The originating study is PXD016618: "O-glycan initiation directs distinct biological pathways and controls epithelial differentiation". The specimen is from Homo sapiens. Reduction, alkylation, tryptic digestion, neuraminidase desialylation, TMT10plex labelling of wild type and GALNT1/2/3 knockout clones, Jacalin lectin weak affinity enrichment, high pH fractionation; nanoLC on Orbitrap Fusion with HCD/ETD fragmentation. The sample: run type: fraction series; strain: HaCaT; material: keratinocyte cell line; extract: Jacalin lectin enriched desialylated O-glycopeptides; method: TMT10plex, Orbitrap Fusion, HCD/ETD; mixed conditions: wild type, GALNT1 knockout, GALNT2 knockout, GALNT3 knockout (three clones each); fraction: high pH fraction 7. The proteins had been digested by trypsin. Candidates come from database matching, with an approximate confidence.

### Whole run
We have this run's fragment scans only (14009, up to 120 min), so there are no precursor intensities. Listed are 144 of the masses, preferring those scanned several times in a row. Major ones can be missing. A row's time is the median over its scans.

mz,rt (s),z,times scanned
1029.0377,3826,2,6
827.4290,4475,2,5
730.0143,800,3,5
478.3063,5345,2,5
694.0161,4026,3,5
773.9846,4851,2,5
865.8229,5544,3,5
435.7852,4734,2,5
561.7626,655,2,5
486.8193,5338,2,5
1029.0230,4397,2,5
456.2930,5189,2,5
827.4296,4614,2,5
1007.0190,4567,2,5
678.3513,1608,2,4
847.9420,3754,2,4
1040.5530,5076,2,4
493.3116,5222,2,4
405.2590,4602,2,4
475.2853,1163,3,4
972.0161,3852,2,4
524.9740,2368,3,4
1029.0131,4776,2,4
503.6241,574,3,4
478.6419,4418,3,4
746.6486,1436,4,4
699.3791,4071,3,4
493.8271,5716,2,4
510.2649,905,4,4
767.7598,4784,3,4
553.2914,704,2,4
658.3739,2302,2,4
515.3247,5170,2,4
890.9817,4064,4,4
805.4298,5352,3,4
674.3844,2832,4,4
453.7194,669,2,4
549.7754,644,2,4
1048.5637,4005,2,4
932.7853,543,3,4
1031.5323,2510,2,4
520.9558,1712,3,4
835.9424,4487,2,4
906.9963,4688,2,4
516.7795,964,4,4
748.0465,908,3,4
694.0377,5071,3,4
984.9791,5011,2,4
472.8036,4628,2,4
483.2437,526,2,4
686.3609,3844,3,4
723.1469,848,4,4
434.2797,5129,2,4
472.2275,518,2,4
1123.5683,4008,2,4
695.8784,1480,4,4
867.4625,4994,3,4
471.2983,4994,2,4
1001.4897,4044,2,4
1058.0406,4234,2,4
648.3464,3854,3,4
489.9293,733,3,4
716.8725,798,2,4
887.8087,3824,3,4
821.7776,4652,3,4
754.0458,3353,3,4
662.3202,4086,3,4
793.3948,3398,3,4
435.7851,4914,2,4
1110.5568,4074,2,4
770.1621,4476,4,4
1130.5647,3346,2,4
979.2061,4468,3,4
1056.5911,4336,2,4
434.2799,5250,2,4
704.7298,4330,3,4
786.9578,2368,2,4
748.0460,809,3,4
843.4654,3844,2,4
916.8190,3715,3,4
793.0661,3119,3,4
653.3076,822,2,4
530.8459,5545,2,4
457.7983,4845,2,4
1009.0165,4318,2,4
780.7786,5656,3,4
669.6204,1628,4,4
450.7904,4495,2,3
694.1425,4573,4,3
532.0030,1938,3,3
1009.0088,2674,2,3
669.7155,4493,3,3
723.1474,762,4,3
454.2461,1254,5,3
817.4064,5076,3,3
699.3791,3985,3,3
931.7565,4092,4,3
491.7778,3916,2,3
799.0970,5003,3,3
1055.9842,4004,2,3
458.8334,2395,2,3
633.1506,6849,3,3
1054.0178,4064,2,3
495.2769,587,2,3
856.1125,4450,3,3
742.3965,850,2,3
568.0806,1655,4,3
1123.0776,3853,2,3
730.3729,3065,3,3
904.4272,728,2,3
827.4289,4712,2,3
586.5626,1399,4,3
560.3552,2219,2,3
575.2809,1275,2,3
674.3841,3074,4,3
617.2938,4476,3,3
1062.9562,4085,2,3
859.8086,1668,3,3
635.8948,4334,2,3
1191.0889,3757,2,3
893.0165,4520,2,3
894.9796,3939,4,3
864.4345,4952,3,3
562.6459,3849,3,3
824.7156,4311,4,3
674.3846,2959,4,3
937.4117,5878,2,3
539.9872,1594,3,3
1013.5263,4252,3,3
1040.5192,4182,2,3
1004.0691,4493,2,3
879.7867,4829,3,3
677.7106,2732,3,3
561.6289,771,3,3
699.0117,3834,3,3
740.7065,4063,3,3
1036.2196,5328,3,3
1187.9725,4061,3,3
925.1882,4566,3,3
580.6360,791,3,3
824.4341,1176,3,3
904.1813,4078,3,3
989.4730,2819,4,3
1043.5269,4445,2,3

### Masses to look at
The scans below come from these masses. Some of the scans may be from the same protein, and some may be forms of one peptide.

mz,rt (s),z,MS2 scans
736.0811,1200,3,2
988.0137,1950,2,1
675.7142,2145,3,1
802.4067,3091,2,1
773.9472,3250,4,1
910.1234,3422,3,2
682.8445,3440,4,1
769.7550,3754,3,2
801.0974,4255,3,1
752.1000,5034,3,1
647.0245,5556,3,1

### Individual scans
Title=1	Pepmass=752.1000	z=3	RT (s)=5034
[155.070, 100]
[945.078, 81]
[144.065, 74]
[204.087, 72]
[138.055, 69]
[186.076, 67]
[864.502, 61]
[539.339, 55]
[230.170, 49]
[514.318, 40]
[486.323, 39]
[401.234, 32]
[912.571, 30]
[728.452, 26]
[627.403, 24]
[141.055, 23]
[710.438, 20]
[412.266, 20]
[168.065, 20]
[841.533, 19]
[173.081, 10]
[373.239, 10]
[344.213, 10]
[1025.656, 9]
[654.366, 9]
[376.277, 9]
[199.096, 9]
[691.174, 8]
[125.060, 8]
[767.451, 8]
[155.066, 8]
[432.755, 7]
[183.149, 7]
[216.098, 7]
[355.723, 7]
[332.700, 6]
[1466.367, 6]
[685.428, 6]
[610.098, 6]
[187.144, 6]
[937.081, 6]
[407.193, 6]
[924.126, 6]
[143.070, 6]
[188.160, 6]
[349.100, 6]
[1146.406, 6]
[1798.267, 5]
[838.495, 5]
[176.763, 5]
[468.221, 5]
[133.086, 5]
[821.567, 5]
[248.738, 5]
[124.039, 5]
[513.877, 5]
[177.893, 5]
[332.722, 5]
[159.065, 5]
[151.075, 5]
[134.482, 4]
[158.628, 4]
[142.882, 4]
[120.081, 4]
Top candidate: [TMT6plex]-GGGLIT[Glycan:O-HexNAc1Hex1]LALPLDYK[TMT6plex]
Conf.: fairly confident, 90%
Other possibilities: none close
Peak labels:
- y1+, 376.277
- y2+, 539.339
- y3+, 654.366
- y4+, 767.451
- y5+, 864.502
- y5++, 432.755
- b2+, 344.213
- b3+, 401.234
- b4+, 514.318
- b5+, 627.403
- b6+, 728.452
- b7+, 841.533
- b8+, 912.571
- b9+, 1025.656
- b6-H2O+, 710.438
- a3+, 373.239
- a4+, 486.323
- HexNAc fragment oxonium, 138.055
- HexNAc fragment oxonium, 144.065
- HexNAc-2H2O oxonium, 168.065
- HexNAc-H2O oxonium, 186.076
- HexNAc oxonium, 204.087
- Y0++, 945.078
- intact tag, 230.170

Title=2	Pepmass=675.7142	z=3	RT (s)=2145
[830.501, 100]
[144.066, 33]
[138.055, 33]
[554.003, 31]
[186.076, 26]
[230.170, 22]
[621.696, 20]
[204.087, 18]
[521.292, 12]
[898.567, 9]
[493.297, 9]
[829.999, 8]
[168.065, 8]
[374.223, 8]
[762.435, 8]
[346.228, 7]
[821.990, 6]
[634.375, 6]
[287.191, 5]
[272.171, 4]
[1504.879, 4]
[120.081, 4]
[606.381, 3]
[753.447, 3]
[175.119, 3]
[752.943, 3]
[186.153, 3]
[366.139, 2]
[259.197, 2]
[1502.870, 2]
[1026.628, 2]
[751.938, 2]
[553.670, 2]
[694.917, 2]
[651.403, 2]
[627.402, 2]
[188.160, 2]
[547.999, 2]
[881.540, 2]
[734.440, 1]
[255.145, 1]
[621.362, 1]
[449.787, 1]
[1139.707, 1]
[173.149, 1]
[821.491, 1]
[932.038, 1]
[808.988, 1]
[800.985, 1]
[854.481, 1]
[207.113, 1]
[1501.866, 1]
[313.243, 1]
Top candidate: [TMT6plex]-GSFLQPTAK[TMT6plex]PR plus O-linked sugar of composition HexNAc1Hex1 (+365.132 Da), site not determined
Conf.: fairly confident, 90%
Other possibilities: none close
Peak labels:
- y1+, 175.119
- y2+, 272.171
- y6+, 898.567
- y6++, 449.787
- y7+, 1026.628
- y8+, 1139.707
- b1+, 287.191
- b2+, 374.223
- b3+, 521.292
- b4+, 634.375
- b5+, 762.435
- b9++, 694.917
- y2-NH3+, 255.145
- y6-NH3+, 881.540
- b10-H2O++, 734.440
- a1+, 259.197
- a2+, 346.228
- a3+, 493.297
- a4+, 606.381
- HexNAc fragment oxonium, 138.055
- HexNAc fragment oxonium, 144.066
- HexNAc-2H2O oxonium, 168.065
- HexNAc-H2O oxonium, 186.076
- HexNAc oxonium, 204.087
- HexHexNAc oxonium, 366.139
- Y0+++, 554.003
- Y1+++, 621.696
- Y0++, 830.501
- Y1++, 932.038
- int PTAK[TMT6plex], 627.402
- imm F, 120.081
- intact tag, 230.170

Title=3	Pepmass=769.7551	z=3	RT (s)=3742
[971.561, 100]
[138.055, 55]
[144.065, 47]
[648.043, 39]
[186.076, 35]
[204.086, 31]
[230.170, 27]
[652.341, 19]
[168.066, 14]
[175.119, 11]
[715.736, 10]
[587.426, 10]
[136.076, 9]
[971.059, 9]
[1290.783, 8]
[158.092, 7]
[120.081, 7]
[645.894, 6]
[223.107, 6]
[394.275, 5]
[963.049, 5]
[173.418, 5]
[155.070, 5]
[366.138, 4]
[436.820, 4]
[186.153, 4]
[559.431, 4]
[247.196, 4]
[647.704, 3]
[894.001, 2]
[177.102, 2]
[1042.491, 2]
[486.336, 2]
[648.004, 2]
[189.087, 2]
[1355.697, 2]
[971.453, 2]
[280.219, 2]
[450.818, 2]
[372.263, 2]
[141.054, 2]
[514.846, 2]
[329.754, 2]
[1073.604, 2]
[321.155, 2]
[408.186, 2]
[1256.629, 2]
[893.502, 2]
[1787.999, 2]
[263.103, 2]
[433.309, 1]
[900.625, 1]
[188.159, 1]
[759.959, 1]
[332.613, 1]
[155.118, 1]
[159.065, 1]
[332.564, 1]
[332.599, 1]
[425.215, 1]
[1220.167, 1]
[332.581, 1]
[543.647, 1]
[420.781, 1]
Top candidate: [TMT6plex]-K[TMT6plex]VTIAGFDLNSYR and O-linked sugar of composition HexNAc1Hex1 (+365.132 Da), position not fixed by the fragments
Conf.: fairly confident, 90%
Other possibilities: none close
Peak labels:
- y1+, 175.119
- y3+, 425.215
- y5+, 652.341
- y8+, 971.453
- y9+, 1042.491
- y11+, 1256.629
- y12+, 1355.697
- b1+, 587.426
- b3++, 394.275
- b4+, 900.625
- b4++, 450.818
- b5++, 486.336
- b6++, 514.846
- b8+, 1290.783
- b8++, 645.894
- y1-NH3+, 158.092
- y2-NH3+, 321.155
- y3-NH3+, 408.186
- a1+, 559.431
- HexNAc fragment oxonium, 138.055
- HexNAc fragment oxonium, 144.065
- HexNAc-2H2O oxonium, 168.066
- HexNAc-H2O oxonium, 186.076
- HexNAc oxonium, 204.086
- HexHexNAc oxonium, 366.138
- Y0+++, 648.043
- Y1+++, 715.736
- Y0++, 971.561
- int FD, 263.103
- imm F, 120.081
- imm Y, 136.076
- intact tag, 230.170

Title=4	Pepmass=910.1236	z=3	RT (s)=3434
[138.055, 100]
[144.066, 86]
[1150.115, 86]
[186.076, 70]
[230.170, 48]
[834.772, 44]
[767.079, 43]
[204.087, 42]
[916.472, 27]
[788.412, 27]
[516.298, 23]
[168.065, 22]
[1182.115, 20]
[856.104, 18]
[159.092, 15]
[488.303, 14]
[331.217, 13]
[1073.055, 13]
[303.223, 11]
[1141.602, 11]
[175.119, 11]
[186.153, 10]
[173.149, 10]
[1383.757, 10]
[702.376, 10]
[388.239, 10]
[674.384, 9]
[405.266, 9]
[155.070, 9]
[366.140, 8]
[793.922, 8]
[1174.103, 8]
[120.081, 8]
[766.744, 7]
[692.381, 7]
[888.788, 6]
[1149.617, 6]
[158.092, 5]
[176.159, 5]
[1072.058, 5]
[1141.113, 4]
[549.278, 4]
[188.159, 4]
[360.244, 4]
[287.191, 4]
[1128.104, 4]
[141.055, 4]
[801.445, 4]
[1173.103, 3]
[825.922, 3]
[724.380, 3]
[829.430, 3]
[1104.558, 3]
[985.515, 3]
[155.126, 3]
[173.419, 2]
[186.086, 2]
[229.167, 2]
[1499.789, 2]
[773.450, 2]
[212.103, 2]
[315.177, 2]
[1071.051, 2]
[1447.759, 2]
Top candidate: [TMT6plex]-TGQWVDGATFTK[TMT6plex]SFGM[Oxidation]R + O-linked sugar of composition HexNAc1Hex1 (+365.132 Da) (site open)
Conf.: fairly confident, 90%
Other possibilities: none close
Peak labels:
- y1+, 175.119
- y11+, 1447.759
- y11++, 724.380
- b1+, 331.217
- b2+, 388.239
- b3+, 516.298
- b4+, 702.376
- b5+, 801.445
- b6+, 916.472
- y1-NH3+, 158.092
- y3-CH4SO+, 315.177
- y5-CH4SO+, 549.278
- y11-CH4SO+, 1383.757
- y11-CH4SO++, 692.381
- a1+, 303.223
- a2+, 360.244
- a3+, 488.303
- a4+, 674.384
- a5+, 773.450
- HexNAc fragment oxonium, 138.055
- HexNAc fragment oxonium, 144.066
- HexNAc-2H2O oxonium, 168.065
- HexNAc-H2O oxonium, 186.076
- HexNAc oxonium, 204.087
- HexHexNAc oxonium, 366.140
- Y0+++, 788.412
- Y1+++, 856.104
- Y0++, 1182.115
- prec-CH4SO+++, 888.788
- int GQ, 186.086
- imm F, 120.081
- imm W, 159.092
- intact tag, 230.170

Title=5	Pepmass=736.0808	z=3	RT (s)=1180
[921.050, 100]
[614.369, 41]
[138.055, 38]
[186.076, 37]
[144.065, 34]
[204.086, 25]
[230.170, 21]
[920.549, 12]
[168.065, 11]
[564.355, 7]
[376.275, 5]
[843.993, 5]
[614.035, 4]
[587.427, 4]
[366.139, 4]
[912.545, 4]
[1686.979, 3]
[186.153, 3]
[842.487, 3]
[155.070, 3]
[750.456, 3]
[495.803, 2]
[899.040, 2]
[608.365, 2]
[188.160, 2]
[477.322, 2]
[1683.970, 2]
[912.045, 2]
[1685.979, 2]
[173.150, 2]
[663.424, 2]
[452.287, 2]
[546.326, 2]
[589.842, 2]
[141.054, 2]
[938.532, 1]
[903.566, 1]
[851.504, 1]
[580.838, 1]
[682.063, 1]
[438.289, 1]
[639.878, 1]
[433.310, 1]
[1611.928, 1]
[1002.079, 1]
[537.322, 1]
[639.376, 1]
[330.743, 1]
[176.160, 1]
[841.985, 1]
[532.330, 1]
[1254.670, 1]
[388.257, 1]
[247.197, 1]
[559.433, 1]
Top candidate: [TMT6plex]-K[TMT6plex]TSQSTSVSTK[TMT6plex] plus O-linked sugar of composition HexNAc1Hex1 (+365.132 Da), site not determined
Conf.: fairly confident, 90%
Other possibilities: none close
Peak labels:
- y1+, 376.275
- y2+, 477.322
- y3+, 564.355
- y4+, 663.424
- y5+, 750.456
- y6+, 851.504
- y7+, 938.532
- y10+, 1254.670
- b1+, 587.427
- b3++, 388.257
- b4+, 903.566
- b4++, 452.287
- b5++, 495.803
- b6++, 546.326
- b7++, 589.842
- b8++, 639.376
- b6-H2O++, 537.322
- b7-H2O++, 580.838
- a1+, 559.433
- HexNAc fragment oxonium, 138.055
- HexNAc fragment oxonium, 144.065
- HexNAc-2H2O oxonium, 168.065
- HexNAc-H2O oxonium, 186.076
- HexNAc oxonium, 204.086
- HexHexNAc oxonium, 366.139
- Y0+++, 614.369
- Y1+++, 682.063
- Y0++, 921.050
- intact tag, 230.170
- b8++ isotope, 639.878

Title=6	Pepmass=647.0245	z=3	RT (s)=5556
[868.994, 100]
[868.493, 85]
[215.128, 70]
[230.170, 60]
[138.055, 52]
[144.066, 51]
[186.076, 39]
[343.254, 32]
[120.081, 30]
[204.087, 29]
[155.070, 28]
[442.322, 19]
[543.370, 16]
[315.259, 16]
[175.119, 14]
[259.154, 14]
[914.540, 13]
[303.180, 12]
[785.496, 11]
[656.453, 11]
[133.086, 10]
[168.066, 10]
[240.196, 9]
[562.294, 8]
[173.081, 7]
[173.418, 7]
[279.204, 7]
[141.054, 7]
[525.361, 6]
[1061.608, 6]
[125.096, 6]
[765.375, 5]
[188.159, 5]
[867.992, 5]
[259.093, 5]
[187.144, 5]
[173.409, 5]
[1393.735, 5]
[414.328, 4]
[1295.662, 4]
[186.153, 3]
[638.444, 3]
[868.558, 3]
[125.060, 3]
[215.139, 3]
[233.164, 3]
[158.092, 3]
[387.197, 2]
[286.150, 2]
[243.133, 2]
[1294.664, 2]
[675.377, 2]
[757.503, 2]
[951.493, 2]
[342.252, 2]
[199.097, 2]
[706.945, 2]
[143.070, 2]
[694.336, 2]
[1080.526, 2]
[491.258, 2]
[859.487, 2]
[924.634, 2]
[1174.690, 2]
Top candidate: [TMT6plex]-LVTLEEFLASTQR and O-linked sugar of composition HexNAc1 (+203.079 Da), position not fixed by the fragments
Conf.: fairly confident, 90%
Other possibilities: none close
Peak labels:
- y1+, 175.119
- y2+, 303.180
- y4+, 491.258
- y5+, 562.294
- y6+, 675.377
- y8+, 951.493
- y9+, 1080.526
- y11+, 1294.664
- y12+, 1393.735
- b1+, 343.254
- b2+, 442.322
- b3+, 543.370
- b4+, 656.453
- b5+, 785.496
- b6+, 914.540
- b7+, 1061.608
- b8+, 1174.690
- y1-NH3+, 158.092
- y2-NH3+, 286.150
- y3-NH3+, 387.197
- b3-H2O+, 525.361
- b4-H2O+, 638.444
- a1+, 315.259
- a2+, 414.328
- a5+, 757.503
- HexNAc fragment oxonium, 138.055
- HexNAc fragment oxonium, 144.066
- HexNAc-2H2O oxonium, 168.066
- HexNAc-H2O oxonium, 186.076
- HexNAc oxonium, 204.087
- Y0++, 868.493
- int TL-CO, 187.144
- int TL, 215.139
- int LE, 243.133
- int EE, 259.093
- imm F, 120.081
- intact tag, 230.170
- Y0++ isotope, 868.994

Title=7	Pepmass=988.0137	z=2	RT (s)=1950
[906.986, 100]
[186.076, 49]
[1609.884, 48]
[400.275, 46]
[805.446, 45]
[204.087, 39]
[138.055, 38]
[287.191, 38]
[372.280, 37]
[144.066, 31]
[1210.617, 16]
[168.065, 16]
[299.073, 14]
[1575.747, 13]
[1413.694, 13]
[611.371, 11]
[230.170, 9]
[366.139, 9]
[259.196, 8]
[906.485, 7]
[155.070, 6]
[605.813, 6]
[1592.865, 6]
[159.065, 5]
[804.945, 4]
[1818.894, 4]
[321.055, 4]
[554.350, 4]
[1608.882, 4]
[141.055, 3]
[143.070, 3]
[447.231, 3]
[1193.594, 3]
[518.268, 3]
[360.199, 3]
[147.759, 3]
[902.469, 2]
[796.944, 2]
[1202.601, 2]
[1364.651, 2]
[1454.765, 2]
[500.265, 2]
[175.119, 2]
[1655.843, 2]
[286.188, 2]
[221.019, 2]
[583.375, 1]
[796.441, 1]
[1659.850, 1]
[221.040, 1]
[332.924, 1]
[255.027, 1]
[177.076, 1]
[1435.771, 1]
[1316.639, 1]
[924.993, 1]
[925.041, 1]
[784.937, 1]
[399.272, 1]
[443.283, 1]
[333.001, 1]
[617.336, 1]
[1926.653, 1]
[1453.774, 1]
Top candidate: [TMT6plex]-GLPGGPPSTVASGAGR + O-linked sugar of composition HexNAc1Hex1 (+365.132 Da) (site open)
Conf.: fairly confident, 90%
Other possibilities: none close
Peak labels:
- y1+, 175.119
- y4+, 360.199
- y5+, 447.231
- y6+, 518.268
- y7+, 617.336
- y10+, 902.469
- y11++, 500.265
- y14+, 1210.617
- y14++, 605.813
- b1+, 287.191
- b2+, 400.275
- b4+, 554.350
- b5+, 611.371
- b15+, 1435.771
- y14-NH3+, 1193.594
- a1+, 259.196
- a2+, 372.280
- a5+, 583.375
- HexNAc fragment oxonium, 138.055
- HexNAc fragment oxonium, 144.066
- HexNAc-2H2O oxonium, 168.065
- HexNAc-H2O oxonium, 186.076
- HexNAc oxonium, 204.087
- HexHexNAc oxonium, 366.139
- Y0++, 805.446
- Y1++, 906.986
- Y0+, 1609.884
- intact tag, 230.170

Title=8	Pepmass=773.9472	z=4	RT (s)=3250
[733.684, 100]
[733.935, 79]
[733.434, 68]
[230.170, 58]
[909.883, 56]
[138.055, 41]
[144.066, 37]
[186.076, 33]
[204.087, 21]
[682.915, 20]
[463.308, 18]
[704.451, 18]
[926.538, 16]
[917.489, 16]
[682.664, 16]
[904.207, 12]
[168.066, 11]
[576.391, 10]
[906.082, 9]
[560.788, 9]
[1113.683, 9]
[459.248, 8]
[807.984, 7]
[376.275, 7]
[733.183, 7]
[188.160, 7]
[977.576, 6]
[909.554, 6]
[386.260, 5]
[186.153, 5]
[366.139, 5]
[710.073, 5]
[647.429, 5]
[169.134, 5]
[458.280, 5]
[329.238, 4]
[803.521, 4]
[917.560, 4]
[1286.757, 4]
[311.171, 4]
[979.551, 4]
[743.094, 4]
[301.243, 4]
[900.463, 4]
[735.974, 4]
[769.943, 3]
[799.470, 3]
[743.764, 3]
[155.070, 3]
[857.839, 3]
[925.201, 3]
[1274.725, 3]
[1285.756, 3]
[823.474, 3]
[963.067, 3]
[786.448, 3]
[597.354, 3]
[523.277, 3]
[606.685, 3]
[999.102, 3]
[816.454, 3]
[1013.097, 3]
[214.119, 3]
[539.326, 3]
Top candidate: [TMT6plex]-VERSTDQVIK[TMT6plex]PVNVGALSK[TMT6plex] and O-linked sugar of composition HexNAc1Hex1 (+365.132 Da), position not fixed by the fragments
Conf.: fairly confident, 90%
Other possibilities: none close
Peak labels:
- y1+, 376.275
- y2+, 463.308
- y3+, 576.391
- y4+, 647.429
- y5+, 704.451
- y6+, 803.521
- y7+, 917.560
- y9+, 1113.683
- y10++, 735.974
- y13++, 906.082
- b1+, 329.238
- b2+, 458.280
- b6+, 917.489
- b6++, 459.248
- b7++, 523.277
- b10++, 807.984
- b13++, 963.067
- b3-NH3+, 597.354
- b6-NH3+, 900.463
- b10-NH3++, 799.470
- a1+, 301.243
- HexNAc fragment oxonium, 138.055
- HexNAc fragment oxonium, 144.066
- HexNAc-2H2O oxonium, 168.066
- HexNAc-H2O oxonium, 186.076
- HexNAc oxonium, 204.087
- HexHexNAc oxonium, 366.139
- Y0++++, 682.664
- Y1++++, 733.434
- Y0+++, 909.883
- Y1+++, 977.576
- int VN, 214.119
- int PVN, 311.171
- intact tag, 230.170
- Y0++++ isotope, 682.915
- Y1++++ isotope, 733.684
- Y1++++ 2nd isotope, 733.935

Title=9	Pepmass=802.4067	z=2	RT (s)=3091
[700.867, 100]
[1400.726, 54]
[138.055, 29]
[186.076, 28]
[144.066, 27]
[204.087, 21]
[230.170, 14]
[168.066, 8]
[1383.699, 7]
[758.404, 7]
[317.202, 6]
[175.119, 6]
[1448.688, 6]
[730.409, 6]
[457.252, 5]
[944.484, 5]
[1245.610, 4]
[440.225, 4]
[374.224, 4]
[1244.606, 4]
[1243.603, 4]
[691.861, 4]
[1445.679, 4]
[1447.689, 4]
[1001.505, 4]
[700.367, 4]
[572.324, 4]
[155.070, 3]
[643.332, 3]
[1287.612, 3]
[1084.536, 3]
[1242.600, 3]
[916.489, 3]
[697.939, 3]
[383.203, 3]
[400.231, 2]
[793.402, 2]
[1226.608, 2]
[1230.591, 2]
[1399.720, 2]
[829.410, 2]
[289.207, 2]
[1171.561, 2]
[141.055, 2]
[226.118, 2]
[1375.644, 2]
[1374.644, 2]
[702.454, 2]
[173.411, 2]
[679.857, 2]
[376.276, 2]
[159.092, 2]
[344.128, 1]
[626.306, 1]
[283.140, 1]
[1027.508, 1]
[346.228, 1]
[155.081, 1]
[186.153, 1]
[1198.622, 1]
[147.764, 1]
Top candidate: [TMT6plex]-SGPTWWGPQR with O-linked sugar of composition HexNAc1 (+203.079 Da); the site is not settled
Conf.: fairly confident, 90%
Other possibilities: none close
Peak labels:
- y1+, 175.119
- y3+, 400.231
- y4+, 457.252
- y5+, 643.332
- y6+, 829.410
- y8+, 1027.508
- y9+, 1084.536
- b1+, 317.202
- b2+, 374.224
- b4+, 572.324
- b5+, 758.404
- b6+, 944.484
- b7+, 1001.505
- b9+, 1226.608
- y3-NH3+, 383.203
- y4-NH3+, 440.225
- y5-NH3+, 626.306
- a1+, 289.207
- a2+, 346.228
- a5+, 730.409
- a6+, 916.489
- a9+, 1198.622
- HexNAc fragment oxonium, 138.055
- HexNAc fragment oxonium, 144.066
- HexNAc-2H2O oxonium, 168.066
- HexNAc-H2O oxonium, 186.076
- HexNAc oxonium, 204.087
- Y0++, 700.867
- Y0+, 1400.726
- int GP, 155.081
- int PQ, 226.118
- int GPQ, 283.140
- imm W, 159.092
- intact tag, 230.170

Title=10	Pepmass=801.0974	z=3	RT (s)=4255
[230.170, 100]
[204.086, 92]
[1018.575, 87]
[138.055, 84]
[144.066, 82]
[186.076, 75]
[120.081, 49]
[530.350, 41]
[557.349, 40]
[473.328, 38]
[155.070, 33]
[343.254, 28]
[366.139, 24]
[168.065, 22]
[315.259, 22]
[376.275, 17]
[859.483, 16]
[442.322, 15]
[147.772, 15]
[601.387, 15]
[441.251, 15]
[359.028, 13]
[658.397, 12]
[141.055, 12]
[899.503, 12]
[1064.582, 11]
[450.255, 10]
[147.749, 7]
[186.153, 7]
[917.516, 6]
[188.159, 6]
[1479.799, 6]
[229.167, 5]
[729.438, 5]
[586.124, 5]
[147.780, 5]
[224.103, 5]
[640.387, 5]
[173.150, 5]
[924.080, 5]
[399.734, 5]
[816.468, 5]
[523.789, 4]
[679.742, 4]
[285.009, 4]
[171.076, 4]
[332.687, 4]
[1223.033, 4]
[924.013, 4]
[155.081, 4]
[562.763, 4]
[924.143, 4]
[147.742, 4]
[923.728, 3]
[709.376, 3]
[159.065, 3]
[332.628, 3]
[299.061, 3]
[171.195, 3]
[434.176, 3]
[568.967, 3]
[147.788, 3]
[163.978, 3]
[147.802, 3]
Top candidate: [TMT6plex]-LVDTASTFLGGGSAGPK[TMT6plex] and O-linked sugar of composition HexNAc1Hex1 (+365.132 Da), position not fixed by the fragments
Conf.: fairly confident, 90%
Other possibilities: none close
Peak labels:
- y1+, 376.275
- y2+, 473.328
- y3+, 530.350
- y4+, 601.387
- y8+, 859.483
- y14+, 1479.799
- b1+, 343.254
- b2+, 442.322
- b3+, 557.349
- b4+, 658.397
- b5+, 729.438
- b6+, 816.468
- b7+, 917.516
- b8+, 1064.582
- b4-H2O+, 640.387
- b7-H2O+, 899.503
- a1+, 315.259
- HexNAc fragment oxonium, 138.055
- HexNAc fragment oxonium, 144.066
- HexNAc-2H2O oxonium, 168.065
- HexNAc-H2O oxonium, 186.076
- HexNAc oxonium, 204.086
- HexHexNAc oxonium, 366.139
- Y0++, 1018.575
- int GP, 155.081
- imm F, 120.081
- intact tag, 230.170

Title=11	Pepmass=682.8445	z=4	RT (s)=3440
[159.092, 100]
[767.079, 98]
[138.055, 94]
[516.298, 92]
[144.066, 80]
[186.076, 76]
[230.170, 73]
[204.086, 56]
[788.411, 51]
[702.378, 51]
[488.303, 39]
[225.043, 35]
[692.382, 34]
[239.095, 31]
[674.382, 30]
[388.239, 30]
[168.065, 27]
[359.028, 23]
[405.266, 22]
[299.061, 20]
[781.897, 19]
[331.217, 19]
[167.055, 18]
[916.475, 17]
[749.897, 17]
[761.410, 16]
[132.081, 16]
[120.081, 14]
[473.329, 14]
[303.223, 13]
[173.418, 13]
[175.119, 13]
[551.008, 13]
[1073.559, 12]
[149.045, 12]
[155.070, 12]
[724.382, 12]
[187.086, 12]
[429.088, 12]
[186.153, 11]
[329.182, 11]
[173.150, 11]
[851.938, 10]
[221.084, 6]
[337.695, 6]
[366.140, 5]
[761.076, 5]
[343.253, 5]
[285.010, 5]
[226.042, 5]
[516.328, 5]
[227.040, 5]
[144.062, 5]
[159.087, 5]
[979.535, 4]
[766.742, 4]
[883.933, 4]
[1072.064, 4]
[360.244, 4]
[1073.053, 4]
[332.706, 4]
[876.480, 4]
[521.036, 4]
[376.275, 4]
Top candidate: [TMT6plex]-TGQWVDGATFTK[TMT6plex]SFGM[Oxidation]R + O-linked sugar of composition HexNAc1Hex1 (+365.132 Da) (site open)
Conf.: fairly confident, 90%
Other possibilities: none close
Peak labels:
- y1+, 175.119
- y11++, 724.382
- y12++, 781.897
- b1+, 331.217
- b2+, 388.239
- b3+, 516.298
- b4+, 702.378
- b6+, 916.475
- y11-CH4SO++, 692.382
- y12-CH4SO++, 749.897
- a1+, 303.223
- a2+, 360.244
- a3+, 488.303
- a4+, 674.382
- HexNAc fragment oxonium, 138.055
- HexNAc fragment oxonium, 144.066
- HexNAc-2H2O oxonium, 168.065
- HexNAc-H2O oxonium, 186.076
- HexNAc oxonium, 204.086
- HexHexNAc oxonium, 366.140
- Y0+++, 788.411
- imm F, 120.081
- imm W, 159.092
- intact tag, 230.170

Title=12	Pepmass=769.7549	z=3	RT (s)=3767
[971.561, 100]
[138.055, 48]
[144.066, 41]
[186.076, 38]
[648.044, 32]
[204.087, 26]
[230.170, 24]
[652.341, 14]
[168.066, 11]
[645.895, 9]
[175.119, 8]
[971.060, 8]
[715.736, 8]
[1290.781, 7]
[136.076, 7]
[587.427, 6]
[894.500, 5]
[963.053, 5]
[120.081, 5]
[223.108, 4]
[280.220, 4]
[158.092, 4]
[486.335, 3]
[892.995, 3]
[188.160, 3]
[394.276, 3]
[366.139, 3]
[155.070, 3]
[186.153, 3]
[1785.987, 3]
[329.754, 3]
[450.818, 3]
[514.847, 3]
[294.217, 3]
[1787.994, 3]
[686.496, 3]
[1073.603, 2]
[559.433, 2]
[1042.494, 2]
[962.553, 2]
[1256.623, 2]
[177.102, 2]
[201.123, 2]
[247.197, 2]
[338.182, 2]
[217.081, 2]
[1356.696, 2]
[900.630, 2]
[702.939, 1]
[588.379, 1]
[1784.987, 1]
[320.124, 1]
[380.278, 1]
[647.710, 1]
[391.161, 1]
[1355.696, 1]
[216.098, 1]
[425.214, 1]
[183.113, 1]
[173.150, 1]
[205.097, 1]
Top candidate: [TMT6plex]-K[TMT6plex]VTIAGFDLNSYR + O-linked sugar of composition HexNAc1Hex1 (+365.132 Da) (site open)
Conf.: fairly confident, 90%
Other possibilities: none close
Peak labels:
- y1+, 175.119
- y2+, 338.182
- y3+, 425.214
- y5+, 652.341
- y9+, 1042.494
- y11+, 1256.623
- y12+, 1355.696
- b1+, 587.427
- b1++, 294.217
- b2+, 686.496
- b3++, 394.276
- b4+, 900.630
- b4++, 450.818
- b5++, 486.335
- b6++, 514.847
- b7++, 588.379
- b8+, 1290.781
- b8++, 645.895
- y1-NH3+, 158.092
- a1+, 559.433
- HexNAc fragment oxonium, 138.055
- HexNAc fragment oxonium, 144.066
- HexNAc-2H2O oxonium, 168.066
- HexNAc-H2O oxonium, 186.076
- HexNAc oxonium, 204.087
- HexHexNAc oxonium, 366.139
- Y0+++, 648.044
- Y1+++, 715.736
- Y0++, 971.561
- int GF-CO, 177.102
- int VT-H2O, 183.113
- int VT, 201.123
- int GF, 205.097
- int GFD, 320.124
- int AGFD, 391.161
- imm F, 120.081
- imm Y, 136.076
- intact tag, 230.170

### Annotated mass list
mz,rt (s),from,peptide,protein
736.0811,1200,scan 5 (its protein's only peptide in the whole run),[TMT6plex]-K[TMT6plex]TSQSTSVSTK[TMT6plex] + O-linked sugar of composition HexNAc1Hex1 (+365.132 Da) (site open),DCBLD1 (rests on one peptide)
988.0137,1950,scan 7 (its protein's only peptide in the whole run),"[TMT6plex]-GLPGGPPSTVASGAGR and O-linked sugar of composition HexNAc1Hex1 (+365.132 Da), position not fixed by the fragments",STIMATE (rests on one peptide)
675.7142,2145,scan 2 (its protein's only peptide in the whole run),"[TMT6plex]-GSFLQPTAK[TMT6plex]PR and O-linked sugar of composition HexNAc1Hex1 (+365.132 Da), position not fixed by the fragments",OLFML2A (rests on one peptide)
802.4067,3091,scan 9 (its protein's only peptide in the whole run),[TMT6plex]-SGPTWWGPQR with O-linked sugar of composition HexNAc1 (+203.079 Da); the site is not settled,NAXE (rests on one peptide)
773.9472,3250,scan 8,"[TMT6plex]-VERSTDQVIK[TMT6plex]PVNVGALSK[TMT6plex], carrying O-linked sugar of composition HexNAc1Hex1 (+365.132 Da) at an undetermined site",TPST1
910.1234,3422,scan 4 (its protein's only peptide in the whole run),[TMT6plex]-TGQWVDGATFTK[TMT6plex]SFGM[Oxidation]R with O-linked sugar of composition HexNAc1Hex1 (+365.132 Da); the site is not settled,CLEC2B (rests on one peptide)
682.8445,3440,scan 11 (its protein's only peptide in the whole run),[TMT6plex]-TGQWVDGATFTK[TMT6plex]SFGM[Oxidation]R with O-linked sugar of composition HexNAc1Hex1 (+365.132 Da) (unlocalised),CLEC2B (rests on one peptide)
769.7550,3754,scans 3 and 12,"[TMT6plex]-K[TMT6plex]VTIAGFDLNSYR plus O-linked sugar of composition HexNAc1Hex1 (+365.132 Da), site not determined",TPST1
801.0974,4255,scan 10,[TMT6plex]-LVDTASTFLGGGSAGPK[TMT6plex] with O-linked sugar of composition HexNAc1Hex1 (+365.132 Da); the site is not settled,CELSR1
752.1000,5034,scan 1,[TMT6plex]-GGGLIT[Glycan:O-HexNAc1Hex1]LALPLDYK[TMT6plex],CELSR1
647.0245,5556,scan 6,[TMT6plex]-LVTLEEFLASTQR with O-linked sugar of composition HexNAc1 (+203.079 Da) (unlocalised),NUCB1

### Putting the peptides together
- Scans 1 and 10: 2 peptides of Cadherin EGF LAG seven-pass G-type receptor 1 (CELSR1, Q9NYQ6). These scans cover residues 604-620 and 740-753 of its 3014 residues.
- Scans 3, 8 and 12: 2 peptides of Protein-tyrosine sulfotransferase 1 (TPST1, O60507). These scans cover residues 197-209 and 283-301 of its 370 residues.